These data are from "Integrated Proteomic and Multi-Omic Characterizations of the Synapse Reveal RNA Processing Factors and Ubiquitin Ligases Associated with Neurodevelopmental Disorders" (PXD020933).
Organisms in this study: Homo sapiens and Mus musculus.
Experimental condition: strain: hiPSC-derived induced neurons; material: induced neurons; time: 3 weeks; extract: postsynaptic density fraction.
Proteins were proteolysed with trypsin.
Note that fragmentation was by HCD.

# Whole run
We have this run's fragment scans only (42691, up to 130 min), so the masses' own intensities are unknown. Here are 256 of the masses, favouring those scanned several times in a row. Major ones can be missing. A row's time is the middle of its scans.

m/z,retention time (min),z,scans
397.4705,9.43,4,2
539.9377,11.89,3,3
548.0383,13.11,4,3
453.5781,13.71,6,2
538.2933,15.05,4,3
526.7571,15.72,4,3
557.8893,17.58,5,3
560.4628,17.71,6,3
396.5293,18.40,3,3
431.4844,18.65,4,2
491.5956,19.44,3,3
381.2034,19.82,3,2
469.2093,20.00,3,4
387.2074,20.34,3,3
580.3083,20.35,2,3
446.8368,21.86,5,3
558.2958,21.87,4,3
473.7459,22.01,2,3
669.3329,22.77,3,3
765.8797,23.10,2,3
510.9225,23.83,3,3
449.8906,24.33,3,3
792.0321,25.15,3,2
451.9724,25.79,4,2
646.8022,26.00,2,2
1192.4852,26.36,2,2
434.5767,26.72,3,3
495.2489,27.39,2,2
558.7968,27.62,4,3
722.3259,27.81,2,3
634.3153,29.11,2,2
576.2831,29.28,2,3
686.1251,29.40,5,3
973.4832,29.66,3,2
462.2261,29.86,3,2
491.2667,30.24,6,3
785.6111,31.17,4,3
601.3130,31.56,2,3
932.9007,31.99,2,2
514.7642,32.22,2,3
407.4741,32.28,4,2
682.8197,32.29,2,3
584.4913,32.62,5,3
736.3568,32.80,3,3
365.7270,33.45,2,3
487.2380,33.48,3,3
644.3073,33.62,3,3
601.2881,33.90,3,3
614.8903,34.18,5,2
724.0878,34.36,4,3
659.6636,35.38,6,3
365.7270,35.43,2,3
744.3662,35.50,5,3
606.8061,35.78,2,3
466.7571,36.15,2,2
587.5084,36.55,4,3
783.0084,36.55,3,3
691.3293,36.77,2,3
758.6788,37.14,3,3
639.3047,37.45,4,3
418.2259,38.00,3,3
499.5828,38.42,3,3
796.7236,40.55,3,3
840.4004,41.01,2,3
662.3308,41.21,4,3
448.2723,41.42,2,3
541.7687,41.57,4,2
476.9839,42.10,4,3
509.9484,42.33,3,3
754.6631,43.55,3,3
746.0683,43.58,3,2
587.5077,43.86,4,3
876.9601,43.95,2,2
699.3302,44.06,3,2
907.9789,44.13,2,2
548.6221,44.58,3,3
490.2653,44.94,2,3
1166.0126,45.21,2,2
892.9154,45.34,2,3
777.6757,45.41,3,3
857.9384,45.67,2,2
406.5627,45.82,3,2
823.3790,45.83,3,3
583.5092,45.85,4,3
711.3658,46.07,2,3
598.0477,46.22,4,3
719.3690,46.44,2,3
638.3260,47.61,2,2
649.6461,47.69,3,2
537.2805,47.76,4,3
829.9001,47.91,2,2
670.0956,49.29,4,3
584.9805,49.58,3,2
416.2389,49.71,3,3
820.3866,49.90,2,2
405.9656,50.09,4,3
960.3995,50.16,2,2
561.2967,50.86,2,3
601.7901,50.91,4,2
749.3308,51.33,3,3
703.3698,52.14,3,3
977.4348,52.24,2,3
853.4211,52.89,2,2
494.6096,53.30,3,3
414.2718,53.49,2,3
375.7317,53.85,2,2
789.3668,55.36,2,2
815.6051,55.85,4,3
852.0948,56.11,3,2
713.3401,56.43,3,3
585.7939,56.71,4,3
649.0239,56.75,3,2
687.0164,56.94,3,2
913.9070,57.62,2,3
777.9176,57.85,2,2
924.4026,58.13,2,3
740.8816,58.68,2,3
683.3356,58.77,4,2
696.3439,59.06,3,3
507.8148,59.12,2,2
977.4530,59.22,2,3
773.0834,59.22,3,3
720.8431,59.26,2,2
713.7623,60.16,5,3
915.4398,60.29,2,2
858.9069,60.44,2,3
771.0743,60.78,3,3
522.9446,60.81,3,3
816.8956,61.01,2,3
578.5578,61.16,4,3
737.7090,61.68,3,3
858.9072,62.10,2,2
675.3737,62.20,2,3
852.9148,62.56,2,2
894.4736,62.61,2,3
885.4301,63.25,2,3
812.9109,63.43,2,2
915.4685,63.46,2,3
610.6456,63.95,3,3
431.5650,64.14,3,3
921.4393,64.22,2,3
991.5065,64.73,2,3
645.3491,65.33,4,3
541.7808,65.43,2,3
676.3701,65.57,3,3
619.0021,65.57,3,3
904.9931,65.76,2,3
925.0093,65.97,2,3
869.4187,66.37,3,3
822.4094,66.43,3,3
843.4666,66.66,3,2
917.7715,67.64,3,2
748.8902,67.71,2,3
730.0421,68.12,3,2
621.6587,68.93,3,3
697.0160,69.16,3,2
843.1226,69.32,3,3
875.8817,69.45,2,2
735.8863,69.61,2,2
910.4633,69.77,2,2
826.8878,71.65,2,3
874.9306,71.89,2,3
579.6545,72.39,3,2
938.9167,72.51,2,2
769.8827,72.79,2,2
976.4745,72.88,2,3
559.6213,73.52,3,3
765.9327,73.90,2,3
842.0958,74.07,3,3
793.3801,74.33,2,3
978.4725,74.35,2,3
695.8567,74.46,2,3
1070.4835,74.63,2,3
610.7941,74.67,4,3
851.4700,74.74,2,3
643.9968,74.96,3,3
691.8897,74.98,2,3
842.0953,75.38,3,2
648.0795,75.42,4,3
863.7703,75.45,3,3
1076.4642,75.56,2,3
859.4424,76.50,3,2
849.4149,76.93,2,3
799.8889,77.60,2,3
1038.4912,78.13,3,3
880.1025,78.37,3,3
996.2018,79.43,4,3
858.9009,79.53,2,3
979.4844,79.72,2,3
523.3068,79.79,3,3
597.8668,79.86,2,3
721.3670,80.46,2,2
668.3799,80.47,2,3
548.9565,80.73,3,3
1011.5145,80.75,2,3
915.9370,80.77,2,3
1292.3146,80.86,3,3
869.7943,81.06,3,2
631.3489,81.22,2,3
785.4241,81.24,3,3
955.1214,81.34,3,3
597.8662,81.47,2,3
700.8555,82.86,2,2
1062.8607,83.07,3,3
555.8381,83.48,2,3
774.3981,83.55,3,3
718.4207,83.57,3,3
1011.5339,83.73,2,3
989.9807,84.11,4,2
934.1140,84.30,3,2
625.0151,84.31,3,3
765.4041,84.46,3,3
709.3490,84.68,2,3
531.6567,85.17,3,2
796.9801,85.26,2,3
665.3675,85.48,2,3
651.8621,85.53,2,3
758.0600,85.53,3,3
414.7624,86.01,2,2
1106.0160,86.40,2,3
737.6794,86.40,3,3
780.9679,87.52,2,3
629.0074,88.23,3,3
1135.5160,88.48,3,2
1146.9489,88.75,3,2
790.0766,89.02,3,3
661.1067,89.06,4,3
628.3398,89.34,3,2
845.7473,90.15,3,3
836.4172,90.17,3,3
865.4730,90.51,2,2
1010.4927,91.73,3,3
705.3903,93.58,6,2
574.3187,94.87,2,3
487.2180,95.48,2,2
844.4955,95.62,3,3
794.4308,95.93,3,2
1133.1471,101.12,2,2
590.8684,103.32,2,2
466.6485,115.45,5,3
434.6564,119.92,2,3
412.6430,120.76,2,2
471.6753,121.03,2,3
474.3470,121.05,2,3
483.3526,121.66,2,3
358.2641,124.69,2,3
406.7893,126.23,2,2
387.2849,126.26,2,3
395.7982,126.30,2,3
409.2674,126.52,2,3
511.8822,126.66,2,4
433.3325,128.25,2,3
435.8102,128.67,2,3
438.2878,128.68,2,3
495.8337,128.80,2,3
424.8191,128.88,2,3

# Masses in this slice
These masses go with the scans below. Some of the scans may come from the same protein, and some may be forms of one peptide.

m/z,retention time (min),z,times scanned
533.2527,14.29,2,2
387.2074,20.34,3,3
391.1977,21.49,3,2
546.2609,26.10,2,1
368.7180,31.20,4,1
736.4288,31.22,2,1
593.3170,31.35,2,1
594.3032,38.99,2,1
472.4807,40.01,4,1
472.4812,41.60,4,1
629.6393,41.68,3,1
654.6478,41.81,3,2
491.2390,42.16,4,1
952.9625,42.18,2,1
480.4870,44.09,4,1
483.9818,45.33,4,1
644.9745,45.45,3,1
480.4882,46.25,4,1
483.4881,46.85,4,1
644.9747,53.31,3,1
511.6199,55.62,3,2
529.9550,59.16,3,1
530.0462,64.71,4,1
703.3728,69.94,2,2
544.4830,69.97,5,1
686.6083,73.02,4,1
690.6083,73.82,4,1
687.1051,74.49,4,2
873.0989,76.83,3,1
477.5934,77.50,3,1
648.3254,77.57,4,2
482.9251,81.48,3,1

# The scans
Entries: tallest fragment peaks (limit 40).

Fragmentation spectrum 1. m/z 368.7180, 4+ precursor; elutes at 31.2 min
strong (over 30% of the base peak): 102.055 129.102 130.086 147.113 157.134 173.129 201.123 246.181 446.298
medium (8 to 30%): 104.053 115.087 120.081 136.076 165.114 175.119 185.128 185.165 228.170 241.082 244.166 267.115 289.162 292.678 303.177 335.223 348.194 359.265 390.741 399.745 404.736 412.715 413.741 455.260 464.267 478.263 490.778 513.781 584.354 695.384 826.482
Putative peptide: ALRKDIEEASLVK - 99%
Annotated peaks: 147.11 (y1 +K), 246.18 (y2 +V), 359.27 (y3 +L), 446.30 (y4 +S), 185.13 (b2 +AL), 584.35 (b5 +RKD), 292.68 (b5(2+)), 826.48 (b7 +IE), 413.74 (b7(2+)), 478.26 (b8(2+) +E), 513.78 (b9(2+) +A), 129.10 (y1-H2O), 130.09 (y1-NH3), 228.17 (y2-H2O), 404.74 (b7-H2O(2+)), 157.13 (a2), 173.13 (SL-CO internal), 201.12 (SL internal), 102.06 (imm(E))

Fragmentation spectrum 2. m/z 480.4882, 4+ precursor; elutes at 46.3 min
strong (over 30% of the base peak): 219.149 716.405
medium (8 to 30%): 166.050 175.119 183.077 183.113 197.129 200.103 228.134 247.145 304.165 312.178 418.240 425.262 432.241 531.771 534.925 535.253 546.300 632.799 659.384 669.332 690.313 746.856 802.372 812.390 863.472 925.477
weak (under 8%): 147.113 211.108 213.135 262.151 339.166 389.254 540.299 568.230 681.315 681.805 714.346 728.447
Putative peptide: AQVQLDSDHLE(+14.02)EDIHR - 85%
Annotated peaks: 175.12 (y1 +R), 312.18 (y2 +H), 425.26 (y3 +I), 213.14 (y3(2+)), 669.33 (y5 +ED), 812.39 (y6 +E(+14.02)), 925.48 (y7 +L), 531.77 (y8(2+) +H), 632.80 (y10(2+) +SD), 746.86 (y12(2+) +LD), 200.10 (b2 +AQ), 802.37 (y13-NH3(2+)), 183.08 (b2-NH3), 681.32 (b12-H2O(2+))

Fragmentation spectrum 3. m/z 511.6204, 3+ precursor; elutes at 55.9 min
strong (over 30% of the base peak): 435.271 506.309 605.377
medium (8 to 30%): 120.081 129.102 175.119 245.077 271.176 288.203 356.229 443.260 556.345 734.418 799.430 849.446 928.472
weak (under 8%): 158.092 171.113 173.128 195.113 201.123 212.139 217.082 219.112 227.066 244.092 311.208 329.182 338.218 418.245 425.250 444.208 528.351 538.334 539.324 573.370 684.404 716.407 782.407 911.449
Putative peptide: KVQSLQDEVAFLR - 99%
Annotated peaks: 175.12 (y1 +R), 288.20 (y2 +L), 435.27 (y3 +F), 506.31 (y4 +A), 605.38 (y5 +V), 734.42 (y6 +E), 849.45 (y7 +D), 356.23 (b3 +KVQ), 443.26 (b4 +S), 556.35 (b5 +L), 684.40 (b6 +Q), 799.43 (b7 +D), 928.47 (b8 +E), 158.09 (y1-NH3), 271.18 (y2-NH3), 418.25 (y3-NH3), 716.41 (y6-H2O), 338.22 (b3-H2O), 425.25 (b4-H2O), 538.33 (b5-H2O), 539.32 (b5-NH3), 782.41 (b7-NH3), 911.45 (b8-NH3), 528.35 (a5), 171.11 (VA internal), 173.13 (SL-CO internal), 201.12 (SL internal), 217.08 (DE-CO internal), 219.11 (AF internal), 227.07 (DE-H2O internal), 244.09 (QD internal), 245.08 (DE internal), 329.18 (QSL internal), 444.21 (SLQD internal), 120.08 (imm(F))

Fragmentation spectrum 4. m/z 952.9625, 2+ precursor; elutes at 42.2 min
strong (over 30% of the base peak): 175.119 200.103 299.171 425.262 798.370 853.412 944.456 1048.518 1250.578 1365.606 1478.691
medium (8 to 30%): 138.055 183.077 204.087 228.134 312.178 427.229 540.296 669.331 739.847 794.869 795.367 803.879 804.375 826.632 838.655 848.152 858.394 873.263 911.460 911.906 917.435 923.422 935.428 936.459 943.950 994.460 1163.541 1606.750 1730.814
Compared with scan 2, the neutral mass is about 14.01 Da lighter. Recurring here: scan 2's b2, y1, y2, y3 and y5. Shifted by that mass, divided by the ion's charge: that scan's y6 to 798.37, y7 to 911.46, y12(2+) to 739.85.
Putative peptide: AQVQLDSDHLEEDIHR - 99%
Annotated peaks: 175.12 (y1 +R), 312.18 (y2 +H), 425.26 (y3 +I), 669.33 (y5 +ED), 798.37 (y6 +E), 911.46 (y7 +L), 1048.52 (y8 +H), 1163.54 (y9 +D), 1250.58 (y10 +S), 1478.69 (y12 +LD), 739.85 (y12(2+)), 1606.75 (y13 +Q), 803.88 (y13(2+)), 853.41 (y14(2+) +V), 917.44 (y15(2+) +Q), 200.10 (b2 +AQ), 299.17 (b3 +V), 427.23 (b4 +Q), 994.46 (b9), 1730.81 (b15), 794.87 (y13-H2O(2+)), 795.37 (y13-NH3(2+)), 183.08 (b2-NH3), 943.95 (precursor-H2O(2+)), 228.13 (QV internal), 804.38 (y13(2+) 13C), 944.46 (precursor-H2O(2+) 13C)

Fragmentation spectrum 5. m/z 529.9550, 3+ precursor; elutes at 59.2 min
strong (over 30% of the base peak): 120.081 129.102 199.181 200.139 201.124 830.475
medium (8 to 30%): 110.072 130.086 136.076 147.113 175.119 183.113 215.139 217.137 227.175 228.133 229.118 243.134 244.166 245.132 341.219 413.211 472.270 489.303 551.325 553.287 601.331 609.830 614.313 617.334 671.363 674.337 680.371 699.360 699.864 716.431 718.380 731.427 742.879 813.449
Putative peptide: DIEEASLVKVELDK - 90%
Annotated peaks: 147.11 (y1 +K), 731.43 (y6), 551.33 (y10(2+)), 680.37 (y12(2+) +EE), 229.12 (b2 +DI), 129.10 (y1-H2O), 130.09 (y1-NH3), 671.36 (y12-H2O(2+)), 201.12 (a2)

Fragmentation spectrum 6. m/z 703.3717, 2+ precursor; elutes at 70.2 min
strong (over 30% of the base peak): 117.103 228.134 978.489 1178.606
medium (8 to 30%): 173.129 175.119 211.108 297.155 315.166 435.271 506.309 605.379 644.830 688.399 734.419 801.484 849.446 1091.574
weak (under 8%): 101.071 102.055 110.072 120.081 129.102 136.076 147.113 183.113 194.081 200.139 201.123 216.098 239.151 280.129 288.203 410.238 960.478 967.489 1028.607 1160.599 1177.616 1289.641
Against scan 3, this peptide measures about 127.11 Da lighter. Shared peaks include scan 3's y1, y2, y3, y4, y5, y6 and y7.
Putative peptide: VQSLQ(+0.98)DEVAFLR - 99%
Annotated peaks: 175.12 (y1 +R), 288.20 (y2 +L), 435.27 (y3 +F), 506.31 (y4 +A), 605.38 (y5 +V), 734.42 (y6 +E), 849.45 (y7 +D), 978.49 (y8 +Q(+0.98)), 1091.57 (y9 +L), 1178.61 (y10 +S), 228.13 (b2 +VQ), 315.17 (b3 +S), 960.48 (y8-H2O), 1160.60 (y10-H2O), 1289.64 (y11-NH3), 644.83 (y11-H2O(2+)), 211.11 (b2-NH3), 297.16 (b3-H2O), 410.24 (b4-H2O), 200.14 (a2), 173.13 (SL-CO internal), 183.11 (SL-H2O internal), 201.12 (SL internal), 216.10 (QS internal), 101.07 (imm(Q)), 102.06 (imm(E)), 120.08 (imm(F))

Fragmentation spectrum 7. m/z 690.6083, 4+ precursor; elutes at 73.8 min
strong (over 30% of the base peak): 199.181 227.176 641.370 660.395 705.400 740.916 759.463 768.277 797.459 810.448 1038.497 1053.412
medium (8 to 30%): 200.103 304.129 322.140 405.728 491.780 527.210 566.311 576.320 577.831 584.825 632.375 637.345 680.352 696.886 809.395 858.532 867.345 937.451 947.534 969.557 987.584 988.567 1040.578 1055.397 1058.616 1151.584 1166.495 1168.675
Putative peptide: no peptide assigned

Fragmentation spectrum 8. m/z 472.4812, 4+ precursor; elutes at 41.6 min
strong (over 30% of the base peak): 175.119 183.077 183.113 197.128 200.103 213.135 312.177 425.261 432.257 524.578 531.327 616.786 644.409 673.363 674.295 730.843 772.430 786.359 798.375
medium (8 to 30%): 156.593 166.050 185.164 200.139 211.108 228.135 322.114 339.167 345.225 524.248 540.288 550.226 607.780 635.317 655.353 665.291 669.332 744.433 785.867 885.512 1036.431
Relative to scan 4, this peptide measures about 18.01 Da lighter. Recurring here: that scan's b2, y1, y2, y3, y5 and y6. Moved by the same mass, divided by the ion's charge: scan 4's y12(2+) to 730.84.
Putative peptide: AQVQLDSD(-18.01)HLEEDIHR - 60% / AQVQLDS(-18.01)DHLEEDIHR - 20%
Annotated peaks, assuming the first: 175.12 (y1 +R), 312.18 (y2 +H), 156.59 (y2(2+)), 425.26 (y3 +I), 213.14 (y3(2+)), 540.29 (y4 +D), 669.33 (y5 +E), 798.38 (y6 +E), 616.79 (y10(2+)), 674.30 (y11(2+) +D), 730.84 (y12(2+) +L), 200.10 (b2 +AQ), 607.78 (y10-H2O(2+)), 665.29 (y11-H2O(2+)), 785.87 (y13-H2O(2+)), 786.36 (y13-NH3(2+)), 183.08 (b2-NH3), 200.14 (QV-CO internal), 228.14 (QV internal), 322.11 (SD(-18.01)H internal)

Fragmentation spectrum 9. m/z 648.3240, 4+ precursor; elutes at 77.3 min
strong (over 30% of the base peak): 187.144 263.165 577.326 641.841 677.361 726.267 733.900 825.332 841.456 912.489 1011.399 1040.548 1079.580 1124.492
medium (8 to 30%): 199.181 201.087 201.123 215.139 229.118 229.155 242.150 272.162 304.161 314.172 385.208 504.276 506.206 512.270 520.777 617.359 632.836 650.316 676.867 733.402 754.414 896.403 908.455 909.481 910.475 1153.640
Putative peptide: SNHEEEVADLLAQ(+0.98)IQASHITVER - 98%
Annotated peaks: 304.16 (y2 +ER), 504.28 (y4 +TV), 617.36 (y5 +I), 754.41 (y6 +H), 841.46 (y7 +S), 912.49 (y8 +A), 1040.55 (y9 +Q), 520.78 (y9(2+)), 1153.64 (y10 +I), 577.33 (y10(2+)), 641.84 (y11(2+) +Q(+0.98)), 677.36 (y12(2+) +A), 733.90 (y13(2+) +L), 726.27 (b6), 825.33 (b7 +V), 1011.40 (b9 +AD), 506.21 (b9(2+)), 1124.49 (b10 +L), 512.27 (y9-NH3(2+)), 632.84 (y11-H2O(2+)), 187.14 (IT-CO internal), 201.09 (AQ(+0.98) internal), 201.12 (TV internal), 215.14 (IT internal), 229.12 (EV internal), 242.15 (IQ internal), 314.17 (LAQ(+0.98) internal)

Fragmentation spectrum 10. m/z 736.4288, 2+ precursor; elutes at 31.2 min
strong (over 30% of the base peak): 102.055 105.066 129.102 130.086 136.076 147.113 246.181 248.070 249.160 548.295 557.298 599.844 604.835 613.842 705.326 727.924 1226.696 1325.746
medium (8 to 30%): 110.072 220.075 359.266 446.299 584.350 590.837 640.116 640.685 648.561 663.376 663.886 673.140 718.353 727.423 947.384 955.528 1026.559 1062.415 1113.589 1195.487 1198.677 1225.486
Same neutral mass as scan 1, at another charge and at about the same time. The peaks in common include scan 1's b5, y1, y2, y3 and y4.
Putative peptide: ALRKDIEEASLVK - 99%
Annotated peaks: 147.11 (y1 +K), 246.18 (y2 +V), 359.27 (y3 +L), 446.30 (y4 +S), 584.35 (b5), 955.53 (b8 +IEE), 1026.56 (b9 +A), 1113.59 (b10 +S), 557.30 (b10(2+)), 613.84 (b11(2+) +L), 1325.75 (b12 +V), 663.38 (b12(2+)), 129.10 (y1-H2O), 130.09 (y1-NH3), 548.30 (b10-H2O(2+)), 604.84 (b11-H2O(2+)), 727.42 (precursor-H2O(2+)), 727.92 (precursor-NH3(2+)), 102.06 (imm(E))

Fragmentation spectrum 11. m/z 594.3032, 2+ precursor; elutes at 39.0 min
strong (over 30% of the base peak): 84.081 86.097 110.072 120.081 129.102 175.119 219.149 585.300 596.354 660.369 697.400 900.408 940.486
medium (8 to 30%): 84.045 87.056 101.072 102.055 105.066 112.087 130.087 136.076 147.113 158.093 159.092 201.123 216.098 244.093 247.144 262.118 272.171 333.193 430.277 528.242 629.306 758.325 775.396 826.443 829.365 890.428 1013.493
Putative peptide: (+27.99)-LRDDTEAAIR - 70%
Annotated peaks: 175.12 (y1 +R), 430.28 (y4 +AAI), 660.37 (y6 +TE), 775.40 (y7 +D), 890.43 (y8 +D), 528.24 (b4), 758.33 (b6 +TE), 829.37 (b7 +A), 900.41 (b8 +A), 1013.49 (b9 +I), 158.09 (y1-NH3), 585.30 (precursor-H2O(2+)), 84.05 (imm(E-H2O)), 86.10 (imm(L/I)), 102.06 (imm(E)), 112.09 (imm(R-NH3))

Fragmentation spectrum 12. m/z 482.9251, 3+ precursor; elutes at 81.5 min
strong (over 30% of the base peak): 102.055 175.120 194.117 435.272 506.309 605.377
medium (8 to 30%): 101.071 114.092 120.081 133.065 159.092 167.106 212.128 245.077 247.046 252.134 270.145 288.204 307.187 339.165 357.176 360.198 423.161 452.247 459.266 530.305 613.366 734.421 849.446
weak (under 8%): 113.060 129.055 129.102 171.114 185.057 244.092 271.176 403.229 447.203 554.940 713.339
Against scan 6, the neutral mass is about 41.02 Da heavier. Shared peaks include that scan's y1, y2, y3, y4, y5, y6 and y7.
Putative peptide: (+42.01)-VQSLQDEVAFLR - 90%
Annotated peaks: 175.12 (y1 +R), 288.20 (y2 +L), 435.27 (y3 +F), 506.31 (y4 +A), 605.38 (y5 +V), 734.42 (y6 +E), 849.45 (y7 +D), 270.15 (b2 +(+42.01)-VQ), 357.18 (b3 +S), 713.34 (b6 +LQD), 271.18 (y2-NH3), 252.13 (b2-H2O), 339.17 (b3-H2O), 452.25 (b4-H2O), 114.09 (a1), 171.11 (VA internal), 244.09 (QD internal), 245.08 (DE internal), 101.07 (imm(Q)), 102.06 (imm(E)), 120.08 (imm(F))

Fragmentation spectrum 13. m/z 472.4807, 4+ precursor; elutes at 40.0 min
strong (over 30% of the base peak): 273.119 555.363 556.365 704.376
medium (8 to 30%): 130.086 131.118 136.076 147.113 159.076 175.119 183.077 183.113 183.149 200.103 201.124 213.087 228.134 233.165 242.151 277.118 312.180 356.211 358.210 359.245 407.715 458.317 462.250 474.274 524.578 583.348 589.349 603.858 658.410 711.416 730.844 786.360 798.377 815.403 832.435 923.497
Putative peptide: AQVQLDSD(-18.01)HLEEDIHR - 15% / AQVQLD(-18.01)SDHLEEDIHR - 15% / AQVQLDS(-18.01)DHLEEDIHR - 5%
Annotated peaks, assuming the first: 175.12 (y1 +R), 312.18 (y2 +H), 798.38 (y6), 730.84 (y12(2+)), 200.10 (b2 +AQ), 786.36 (y13-NH3(2+)), 183.08 (b2-NH3)

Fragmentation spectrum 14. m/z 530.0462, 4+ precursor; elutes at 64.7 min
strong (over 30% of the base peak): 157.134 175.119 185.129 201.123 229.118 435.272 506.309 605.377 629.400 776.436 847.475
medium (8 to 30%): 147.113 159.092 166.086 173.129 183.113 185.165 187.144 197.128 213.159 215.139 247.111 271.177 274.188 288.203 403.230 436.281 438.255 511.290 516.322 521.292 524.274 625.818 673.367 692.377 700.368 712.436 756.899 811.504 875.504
Relative to scan 3, this peptide measures about 584.32 Da heavier. Recurring here: scan 3's y1, y2, y3, y4 and y5.
Putative peptide: VELDKKVQSLQDEVAFLR - 90%
Annotated peaks: 175.12 (y1 +R), 288.20 (y2 +L), 435.27 (y3 +F), 506.31 (y4 +A), 605.38 (y5 +V), 673.37 (y17(3+)), 229.12 (b2 +VE), 692.38 (b12(2+)), 756.90 (b13(2+) +E), 271.18 (y2-NH3), 201.12 (a2)

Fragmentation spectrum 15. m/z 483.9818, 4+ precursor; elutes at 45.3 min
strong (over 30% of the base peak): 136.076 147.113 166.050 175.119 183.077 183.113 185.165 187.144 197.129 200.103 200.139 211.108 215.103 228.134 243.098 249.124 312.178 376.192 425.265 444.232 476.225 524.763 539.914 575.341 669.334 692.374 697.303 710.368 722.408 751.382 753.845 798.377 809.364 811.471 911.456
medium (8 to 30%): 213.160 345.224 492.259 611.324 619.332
Compared with scan 4, the neutral mass is about 27.99 Da heavier. The peaks in common include scan 4's b2, y1, y2, y3, y5, y6 and y7. Shifted by that mass, divided by the ion's charge: that scan's y12(2+) to 753.85.
Putative peptide: AQVQLDS(+27.99)DHLEEDIHR - 85%
Annotated peaks: 175.12 (y1 +R), 312.18 (y2 +H), 425.27 (y3 +I), 669.33 (y5 +ED), 798.38 (y6 +E), 911.46 (y7 +L), 524.76 (y8(2+) +H), 753.85 (y12(2+)), 200.10 (b2 +AQ), 809.36 (y13-NH3(2+)), 183.08 (b2-NH3)

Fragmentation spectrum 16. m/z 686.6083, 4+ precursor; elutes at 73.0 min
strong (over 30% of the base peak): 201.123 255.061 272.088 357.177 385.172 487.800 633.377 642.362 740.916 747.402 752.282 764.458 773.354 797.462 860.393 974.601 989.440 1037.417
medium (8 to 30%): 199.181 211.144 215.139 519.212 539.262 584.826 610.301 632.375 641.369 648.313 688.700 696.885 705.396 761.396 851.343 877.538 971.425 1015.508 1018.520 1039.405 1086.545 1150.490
Putative peptide: unknown

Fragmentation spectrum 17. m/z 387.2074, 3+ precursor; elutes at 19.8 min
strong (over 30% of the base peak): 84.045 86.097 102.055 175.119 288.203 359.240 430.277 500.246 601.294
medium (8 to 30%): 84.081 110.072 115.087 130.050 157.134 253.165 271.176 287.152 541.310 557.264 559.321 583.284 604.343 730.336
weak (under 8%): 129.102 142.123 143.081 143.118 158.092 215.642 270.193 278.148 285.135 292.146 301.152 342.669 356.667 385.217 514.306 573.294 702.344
Putative peptide: LRDDTEAAIR - 99%
Annotated peaks: 175.12 (y1 +R), 288.20 (y2 +I), 359.24 (y3 +A), 430.28 (y4 +A), 215.64 (y4(2+)), 559.32 (y5 +E), 270.19 (b2 +LR), 385.22 (b3 +D), 500.25 (b4 +D), 601.29 (b5 +T), 301.15 (b5(2+)), 730.34 (b6 +E), 158.09 (y1-NH3), 271.18 (y2-NH3), 541.31 (y5-H2O), 253.17 (b2-NH3), 583.28 (b5-H2O), 292.15 (b5-H2O(2+)), 356.67 (b6-H2O(2+)), 702.34 (a6), 115.09 (AA-CO internal), 143.08 (AA internal), 84.05 (imm(E-H2O)), 86.10 (imm(L/I)), 102.06 (imm(E))

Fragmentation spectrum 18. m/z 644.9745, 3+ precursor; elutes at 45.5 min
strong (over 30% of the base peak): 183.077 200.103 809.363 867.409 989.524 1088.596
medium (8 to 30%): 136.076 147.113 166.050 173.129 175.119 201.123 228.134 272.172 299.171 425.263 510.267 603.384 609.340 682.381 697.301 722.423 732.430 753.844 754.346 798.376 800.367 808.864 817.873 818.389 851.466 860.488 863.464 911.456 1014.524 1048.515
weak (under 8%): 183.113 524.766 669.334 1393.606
The same neutral mass as scan 15, in a different charge state and at about the same time. Recurring here: that scan's b2, y1, y3, y5, y6, y7, y8(2+) and y12(2+).
Putative peptide: AQVQLDS(+27.99)DHLEEDIHR - 85%
Annotated peaks: 175.12 (y1 +R), 425.26 (y3 +IH), 669.33 (y5 +ED), 798.38 (y6 +E), 911.46 (y7 +L), 1048.52 (y8 +H), 524.77 (y8(2+)), 697.30 (y11(2+) +DS(+27.99)D), 753.84 (y12(2+) +L), 817.87 (y13(2+) +Q), 867.41 (y14(2+) +V), 200.10 (b2 +AQ), 299.17 (b3 +V), 808.86 (y13-H2O(2+)), 809.36 (y13-NH3(2+)), 183.08 (b2-NH3), 228.13 (QV internal), 754.35 (y12(2+) 13C)

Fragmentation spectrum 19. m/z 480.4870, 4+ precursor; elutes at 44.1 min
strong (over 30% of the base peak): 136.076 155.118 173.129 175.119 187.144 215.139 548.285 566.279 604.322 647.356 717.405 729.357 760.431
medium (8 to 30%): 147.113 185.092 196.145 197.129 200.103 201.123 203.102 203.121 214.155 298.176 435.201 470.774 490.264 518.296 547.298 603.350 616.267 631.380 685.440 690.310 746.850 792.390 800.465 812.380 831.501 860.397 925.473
Putative peptide: AQVQLDSDHLEE(+14.02)DIHR - 20% / AQVQLDSDHLE(+14.02)EDIHR - 20%
Annotated peaks, assuming the first: 175.12 (y1 +R), 812.38 (y6), 925.47 (y7 +L), 690.31 (y11(2+)), 746.85 (y12(2+) +L), 200.10 (b2 +AQ)

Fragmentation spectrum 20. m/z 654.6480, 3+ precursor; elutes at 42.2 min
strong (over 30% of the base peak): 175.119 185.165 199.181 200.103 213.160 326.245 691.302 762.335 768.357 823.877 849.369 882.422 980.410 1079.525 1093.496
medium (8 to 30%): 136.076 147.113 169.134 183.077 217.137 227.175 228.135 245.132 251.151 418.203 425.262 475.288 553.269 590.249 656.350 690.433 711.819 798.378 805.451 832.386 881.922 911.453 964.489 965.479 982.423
Compared with scan 4, the neutral mass is about 57.01 Da heavier. Recurring here: scan 4's b2, y1, y3, y6 and y7. Shifted by that mass, divided by the ion's charge: that scan's y12(2+) to 768.36, y13(2+) to 832.39, y14(2+) to 881.92.
Putative peptide: AQVQLDSDH(+57.02)LEEDIHR - 90%
Annotated peaks: 175.12 (y1 +R), 425.26 (y3 +IH), 798.38 (y6 +EED), 911.45 (y7 +L), 553.27 (y8(2+) +H(+57.02)), 768.36 (y12(2+)), 832.39 (y13(2+) +Q), 881.92 (y14(2+) +V), 200.10 (b2 +AQ), 823.88 (y13-NH3(2+)), 183.08 (b2-NH3), 882.42 (y14(2+) 13C)

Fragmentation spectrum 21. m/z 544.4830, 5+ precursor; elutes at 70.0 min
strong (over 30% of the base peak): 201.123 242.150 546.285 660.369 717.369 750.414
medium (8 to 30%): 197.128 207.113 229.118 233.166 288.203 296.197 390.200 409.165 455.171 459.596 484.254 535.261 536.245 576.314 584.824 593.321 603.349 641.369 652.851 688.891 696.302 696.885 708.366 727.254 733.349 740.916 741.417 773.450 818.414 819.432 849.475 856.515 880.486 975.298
Putative peptide: SN(+0.98)HEEEVADLLAQIQASHITVERK - 45% / SNHEEEVADLLAQIQASHITVERK picked at isotope +1 - 10%
Annotated peaks, assuming the first: 584.82 (y10(2+)), 641.37 (y11(2+) +I), 740.92 (y13(2+) +AQ), 727.25 (b6), 576.31 (y10-NH3(2+)), 696.89 (y12-NH3(2+)), 741.42 (y13(2+) 13C)

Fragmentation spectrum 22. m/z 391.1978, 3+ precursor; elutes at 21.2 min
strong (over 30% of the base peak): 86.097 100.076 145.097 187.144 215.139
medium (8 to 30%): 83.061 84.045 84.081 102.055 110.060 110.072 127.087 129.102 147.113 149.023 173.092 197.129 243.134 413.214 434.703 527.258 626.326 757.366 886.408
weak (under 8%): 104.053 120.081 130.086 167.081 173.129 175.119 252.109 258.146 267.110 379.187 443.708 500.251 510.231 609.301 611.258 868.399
Putative peptide: ATLEMVNHEK - 99%
Annotated peaks: 147.11 (y1 +K), 413.21 (y3 +HE), 527.26 (y4 +N), 626.33 (y5 +V), 757.37 (y6 +M), 379.19 (y6(2+)), 886.41 (y7 +E), 443.71 (y7(2+)), 500.25 (y8(2+) +L), 173.09 (b2 +AT), 129.10 (y1-H2O), 130.09 (y1-NH3), 258.15 (y2-H2O), 510.23 (y4-NH3), 609.30 (y5-NH3), 868.40 (y7-H2O), 434.70 (y7-H2O(2+)), 145.10 (a2), 187.14 (TL-CO internal), 197.13 (TL-H2O internal), 215.14 (TL internal), 243.13 (LE internal), 252.11 (NH internal), 267.11 (HE internal), 84.05 (imm(E-H2O)), 84.08 (imm(K-NH3)), 86.10 (imm(L/I)), 102.06 (imm(E)), 104.05 (imm(M)), 110.07 (imm(H))

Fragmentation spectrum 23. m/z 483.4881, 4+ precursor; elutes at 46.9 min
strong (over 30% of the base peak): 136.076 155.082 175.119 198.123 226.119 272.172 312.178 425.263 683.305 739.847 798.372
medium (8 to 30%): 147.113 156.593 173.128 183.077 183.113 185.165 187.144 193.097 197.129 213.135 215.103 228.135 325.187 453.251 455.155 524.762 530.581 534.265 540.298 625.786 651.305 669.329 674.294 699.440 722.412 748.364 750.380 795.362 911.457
Relative to scan 4, this peptide measures about 26.01 Da heavier. The peaks in common include scan 4's y1, y2, y3, y5, y6, y7 and y12(2+). Shifted by that mass: scan 4's b2 to 226.12, b3 to 325.19.
Putative peptide: (+26.02)-AQVQLDSDHLEEDIHR - 85%
Annotated peaks: 175.12 (y1 +R), 312.18 (y2 +H), 156.59 (y2(2+)), 425.26 (y3 +I), 213.14 (y3(2+)), 669.33 (y5 +ED), 798.37 (y6 +E), 911.46 (y7 +L), 524.76 (y8(2+) +H), 625.79 (y10(2+) +SD), 683.31 (y11(2+) +D), 739.85 (y12(2+) +L), 226.12 (b2 +(+26.02)-AQ), 325.19 (b3 +V), 674.29 (y11-H2O(2+)), 795.36 (y13-NH3(2+)), 750.38 (b7-H2O), 198.12 (a2), 228.14 (QV internal), 455.16 (DSDH internal)

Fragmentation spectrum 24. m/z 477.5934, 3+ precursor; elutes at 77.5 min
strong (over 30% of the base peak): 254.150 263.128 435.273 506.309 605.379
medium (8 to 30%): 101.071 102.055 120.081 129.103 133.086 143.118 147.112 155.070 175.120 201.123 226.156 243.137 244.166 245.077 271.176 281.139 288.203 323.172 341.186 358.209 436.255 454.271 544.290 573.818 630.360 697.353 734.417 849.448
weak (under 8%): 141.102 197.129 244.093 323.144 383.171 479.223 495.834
Relative to scan 12, the neutral mass is about 16.00 Da lighter. Shared peaks include that scan's y1, y2, y3, y4, y5, y6 and y7. Moved by the same mass: that scan's b2 to 254.15, b3 to 341.19, b6 to 697.35.
Putative peptide: (+26.02)-VQSLQDEVAFLR - 90%
Annotated peaks: 175.12 (y1 +R), 288.20 (y2 +L), 435.27 (y3 +F), 506.31 (y4 +A), 605.38 (y5 +V), 734.42 (y6 +E), 849.45 (y7 +D), 254.15 (b2 +(+26.02)-VQ), 341.19 (b3 +S), 454.27 (b4 +L), 697.35 (b6 +QD), 271.18 (y2-NH3), 323.17 (b3-H2O), 436.26 (b4-H2O), 226.16 (a2), 201.12 (SL internal), 244.09 (QD internal), 245.08 (DE internal), 101.07 (imm(Q)), 102.06 (imm(E)), 120.08 (imm(F))

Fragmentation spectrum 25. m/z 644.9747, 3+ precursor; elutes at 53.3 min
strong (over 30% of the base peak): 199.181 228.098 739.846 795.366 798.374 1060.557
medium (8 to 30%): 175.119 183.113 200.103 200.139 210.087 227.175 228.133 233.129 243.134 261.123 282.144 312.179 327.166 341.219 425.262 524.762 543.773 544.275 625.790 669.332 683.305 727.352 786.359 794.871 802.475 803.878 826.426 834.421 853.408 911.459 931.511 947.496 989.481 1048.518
Same precursor as scan 18, but 8 min later. A modification may sit on another residue here, which would move the fragments between the two sites. Recurring here: that scan's y1, y3, y5, y6, y7, y8 and y8(2+).
Putative peptide: (+27.99)-AQVQLDSDHLEEDIHR - 80%
Annotated peaks: 175.12 (y1 +R), 312.18 (y2 +H), 425.26 (y3 +I), 669.33 (y5 +ED), 798.37 (y6 +E), 911.46 (y7 +L), 1048.52 (y8 +H), 524.76 (y8(2+)), 625.79 (y10(2+) +SD), 683.31 (y11(2+) +D), 739.85 (y12(2+) +L), 803.88 (y13(2+) +Q), 853.41 (y14(2+) +V), 228.10 (b2 +(+27.99)-AQ), 327.17 (b3 +V), 794.87 (y13-H2O(2+)), 795.37 (y13-NH3(2+)), 210.09 (b2-H2O), 200.10 (a2), 200.14 (QV-CO internal), 228.13 (QV internal), 243.13 (LE internal), 341.22 (VQL internal)

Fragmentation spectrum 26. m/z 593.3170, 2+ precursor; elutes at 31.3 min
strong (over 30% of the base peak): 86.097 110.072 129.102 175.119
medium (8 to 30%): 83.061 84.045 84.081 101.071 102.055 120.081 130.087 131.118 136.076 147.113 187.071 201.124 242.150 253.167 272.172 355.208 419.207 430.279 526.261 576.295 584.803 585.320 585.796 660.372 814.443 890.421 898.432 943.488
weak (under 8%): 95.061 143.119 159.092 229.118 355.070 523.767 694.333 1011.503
Against scan 17, this peptide measures about 26.02 Da heavier. Shared peaks include scan 17's y1 and y4. Moved by the same mass: scan 17's b4 to 526.26.
Putative peptide: (+26.02)-LRDDTEAAIR - 70%
Annotated peaks: 175.12 (y1 +R), 430.28 (y4 +AAI), 660.37 (y6 +TE), 890.42 (y8 +DD), 523.77 (y9(2+) +R), 526.26 (b4), 898.43 (b8), 1011.50 (b9 +I), 584.80 (precursor-NH3(2+)), 84.05 (imm(E-H2O)), 86.10 (imm(L/I)), 102.06 (imm(E))

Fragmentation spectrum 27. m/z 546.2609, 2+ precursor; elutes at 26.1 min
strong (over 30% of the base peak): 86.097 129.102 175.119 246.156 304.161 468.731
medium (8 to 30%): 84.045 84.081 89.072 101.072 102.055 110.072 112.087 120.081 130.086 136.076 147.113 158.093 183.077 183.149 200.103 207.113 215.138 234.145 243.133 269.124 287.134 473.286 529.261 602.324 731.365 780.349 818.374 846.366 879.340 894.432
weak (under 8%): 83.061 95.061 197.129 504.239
Putative peptide: (+26.02)-ERFEEEAR - 55%
Annotated peaks: 175.12 (y1 +R), 246.16 (y2 +A), 504.24 (y4 +EE), 780.35 (y6 +FE), 468.73 (y7(2+) +R), 846.37 (b6), 158.09 (y1-NH3), 84.05 (imm(E-H2O)), 102.06 (imm(E)), 112.09 (imm(R-NH3)), 120.08 (imm(F))

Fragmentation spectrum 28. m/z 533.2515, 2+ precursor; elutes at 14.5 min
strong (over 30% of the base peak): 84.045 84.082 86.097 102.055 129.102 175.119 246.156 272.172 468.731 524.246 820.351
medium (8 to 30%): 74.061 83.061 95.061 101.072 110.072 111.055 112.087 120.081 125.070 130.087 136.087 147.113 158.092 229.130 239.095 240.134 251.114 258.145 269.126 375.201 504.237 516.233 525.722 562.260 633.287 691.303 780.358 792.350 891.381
Putative peptide: ERFEEEAR - 99%
Annotated peaks: 175.12 (y1 +R), 246.16 (y2 +A), 375.20 (y3 +E), 504.24 (y4 +E), 633.29 (y5 +E), 780.36 (y6 +F), 468.73 (y7(2+) +R), 562.26 (b4), 691.30 (b5 +E), 820.35 (b6 +E), 891.38 (b7 +A), 158.09 (y1-NH3), 229.13 (y2-NH3), 269.13 (b2-NH3), 102.06 (a1), 792.35 (a6), 524.25 (precursor-H2O(2+)), 84.05 (imm(E-H2O)), 112.09 (imm(R-NH3)), 120.08 (imm(F))

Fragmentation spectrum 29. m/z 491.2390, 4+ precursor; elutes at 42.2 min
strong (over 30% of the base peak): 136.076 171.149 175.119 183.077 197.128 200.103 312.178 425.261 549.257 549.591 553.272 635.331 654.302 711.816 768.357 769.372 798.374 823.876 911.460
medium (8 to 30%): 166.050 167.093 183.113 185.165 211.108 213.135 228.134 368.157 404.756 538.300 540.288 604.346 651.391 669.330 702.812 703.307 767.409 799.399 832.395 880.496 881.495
Same neutral mass as scan 20, at another charge and at about the same time. Recurring here: that scan's b2, y1, y3, y6, y7, y8(2+), y12(2+) and y13(2+).
Putative peptide: AQVQLDSDH(+57.02)LEEDIHR - 75%
Annotated peaks: 175.12 (y1 +R), 312.18 (y2 +H), 425.26 (y3 +I), 213.14 (y3(2+)), 540.29 (y4 +D), 669.33 (y5 +E), 798.37 (y6 +E), 911.46 (y7 +L), 553.27 (y8(2+) +H(+57.02)), 654.30 (y10(2+) +SD), 768.36 (y12(2+) +LD), 832.40 (y13(2+) +Q), 200.10 (b2 +AQ), 823.88 (y13-NH3(2+)), 183.08 (b2-NH3), 703.31 (b12-NH3(2+)), 228.13 (QV internal)

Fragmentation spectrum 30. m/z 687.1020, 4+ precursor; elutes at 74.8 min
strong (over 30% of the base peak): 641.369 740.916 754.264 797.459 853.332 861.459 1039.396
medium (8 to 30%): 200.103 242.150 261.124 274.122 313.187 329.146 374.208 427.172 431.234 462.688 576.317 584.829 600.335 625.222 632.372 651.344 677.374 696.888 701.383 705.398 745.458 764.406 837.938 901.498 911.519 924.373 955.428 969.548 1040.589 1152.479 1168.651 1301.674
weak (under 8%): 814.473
Putative peptide: S(+27.99)NHEEEVADLLAQIQASHITVERK - 45% / (+27.99)-SNHEEEVADLLAQIQASHITVERK - 25%
Annotated peaks, assuming the first: 632.37 (y5), 745.46 (y6 +I), 969.55 (y8 +SH), 1040.59 (y9 +A), 1168.65 (y10 +Q), 584.83 (y10(2+)), 641.37 (y11(2+) +I), 705.40 (y12(2+) +Q), 740.92 (y13(2+) +A), 797.46 (y14(2+) +L), 911.52 (y16(2+) +DL), 625.22 (b5), 754.26 (b6 +E), 853.33 (b7 +V), 427.17 (b7(2+)), 924.37 (b8 +A), 462.69 (b8(2+)), 1039.40 (b9 +D), 1152.48 (b10 +L), 576.32 (y10-NH3(2+)), 696.89 (y12-NH3(2+)), 200.10 (AQ internal), 242.15 (QI internal), 313.19 (LAQ internal)

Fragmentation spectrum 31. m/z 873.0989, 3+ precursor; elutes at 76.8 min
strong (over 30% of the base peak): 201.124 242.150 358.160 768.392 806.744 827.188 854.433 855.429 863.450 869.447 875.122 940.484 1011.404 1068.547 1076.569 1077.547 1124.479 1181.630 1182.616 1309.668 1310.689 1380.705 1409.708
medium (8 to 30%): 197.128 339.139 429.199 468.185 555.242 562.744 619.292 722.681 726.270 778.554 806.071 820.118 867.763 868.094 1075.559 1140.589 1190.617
Compared with scan 9, the neutral mass is about 27.01 Da heavier. Shared peaks include that scan's b6, b9 and b10.
Putative peptide: SNHEEEVADLLAQIQAS(+27.99)HITVER - 65% / SNHEEEVADLLAQIQASHIT(+27.99)VER - 20%
Annotated peaks, assuming the first: 869.45 (y7), 940.48 (y8 +A), 1068.55 (y9 +Q), 1181.63 (y10 +I), 1309.67 (y11 +Q), 1380.71 (y12 +A), 1075.56 (y19(2+)), 806.07 (y21(3+) +HE), 339.14 (b3 +SNH), 468.19 (b4 +E), 726.27 (b6 +EE), 1011.40 (b9 +VAD), 1124.48 (b10 +L), 562.74 (b10(2+)), 619.29 (b11(2+) +L), 358.16 (EEV internal), 429.20 (EEVA internal)

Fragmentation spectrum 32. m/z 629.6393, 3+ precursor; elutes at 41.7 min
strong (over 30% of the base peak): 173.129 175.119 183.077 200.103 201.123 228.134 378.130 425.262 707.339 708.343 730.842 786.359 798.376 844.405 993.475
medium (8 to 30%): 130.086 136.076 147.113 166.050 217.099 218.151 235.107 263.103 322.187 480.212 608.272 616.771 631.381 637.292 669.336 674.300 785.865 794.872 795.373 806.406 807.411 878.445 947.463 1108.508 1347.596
Putative peptide: AQVQLD(-18.01)SDHLEEDIHR - 35% / AQVQLDSD(-18.01)HLEEDIHR - 35% / AQVQLDS(-18.01)DHLEEDIHR - 15%
Annotated peaks, assuming the first: 175.12 (y1 +R), 425.26 (y3 +IH), 669.34 (y5 +ED), 798.38 (y6 +E), 730.84 (y12(2+)), 794.87 (y13(2+) +Q), 844.41 (y14(2+) +V), 200.10 (b2 +AQ), 785.87 (y13-H2O(2+)), 786.36 (y13-NH3(2+)), 183.08 (b2-NH3), 707.34 (b7-NH3), 480.21 (b9-NH3(2+)), 228.13 (QV internal), 795.37 (y13(2+) 13C)

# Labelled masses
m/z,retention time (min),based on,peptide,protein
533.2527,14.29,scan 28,ERFEEEAR,NEFM
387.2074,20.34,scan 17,LRDDTEAAIR,NEFM
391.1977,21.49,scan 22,ATLEMVNHEK,NEFM
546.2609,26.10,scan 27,(+26.02)-ERFEEEAR (uncertain),"NEFM, if the peptide is right"
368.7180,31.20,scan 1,ALRKDIEEASLVK,NEFM
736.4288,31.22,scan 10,ALRKDIEEASLVK,NEFM
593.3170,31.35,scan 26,(+26.02)-LRDDTEAAIR (uncertain),"NEFM, if the peptide is right"
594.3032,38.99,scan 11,(+27.99)-LRDDTEAAIR (uncertain),"NEFM, if the peptide is right"
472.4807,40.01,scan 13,AQVQLDSD(-18.01)HLEEDIHR (only a guess),"NEFM, if the peptide is right"
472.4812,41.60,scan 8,AQVQLDSD(-18.01)HLEEDIHR (site uncertain),NEFM
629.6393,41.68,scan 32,AQVQLD(-18.01)SDHLEEDIHR (site uncertain),NEFM
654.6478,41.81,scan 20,AQVQLDSDH(+57.02)LEEDIHR,NEFM
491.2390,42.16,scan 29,AQVQLDSDH(+57.02)LEEDIHR (uncertain),"NEFM, if the peptide is right"
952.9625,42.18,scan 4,AQVQLDSDHLEEDIHR,NEFM
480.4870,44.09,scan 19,AQVQLDSDHLEE(+14.02)DIHR (only a guess),"NEFM, if the peptide is right"
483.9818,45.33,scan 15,AQVQLDS(+27.99)DHLEEDIHR,NEFM
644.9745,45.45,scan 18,AQVQLDS(+27.99)DHLEEDIHR,NEFM
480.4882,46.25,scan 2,AQVQLDSDHLE(+14.02)EDIHR,NEFM
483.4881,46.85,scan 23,(+26.02)-AQVQLDSDHLEEDIHR,NEFM
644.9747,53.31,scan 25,(+27.99)-AQVQLDSDHLEEDIHR (uncertain),"NEFM, if the peptide is right"
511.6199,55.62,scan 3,KVQSLQDEVAFLR,NEFM
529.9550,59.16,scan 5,DIEEASLVKVELDK,NEFM
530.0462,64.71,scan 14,VELDKKVQSLQDEVAFLR,NEFM
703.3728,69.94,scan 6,VQSLQ(+0.98)DEVAFLR,NEFM
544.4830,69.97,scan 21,SN(+0.98)HEEEVADLLAQIQASHITVERK (only a guess),"NEFM, if the peptide is right"
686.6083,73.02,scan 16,unknown,-
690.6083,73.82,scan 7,unknown,-
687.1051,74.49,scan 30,S(+27.99)NHEEEVADLLAQIQASHITVERK (only a guess),"NEFM, if the peptide is right"
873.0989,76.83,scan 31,SNHEEEVADLLAQIQAS(+27.99)HITVER (site uncertain),NEFM
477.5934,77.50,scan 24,(+26.02)-VQSLQDEVAFLR,NEFM
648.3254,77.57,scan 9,SNHEEEVADLLAQ(+0.98)IQASHITVER,NEFM
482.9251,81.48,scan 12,(+42.01)-VQSLQDEVAFLR,NEFM

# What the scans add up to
- Scans 1, 2, 3, 4, 5, 6, 8, 9, 10, 12, 14, 15, 17, 18, 20, 22, 23, 24, 28, 31 and 32: 10 peptides of Neurofilament medium polypeptide (NEFM, P07197). These scans cover residues 159-184 and 187-258 of its 916 residues. Scans 11, 13, 19, 21, 25, 26, 27, 29 and 30 may belong here too.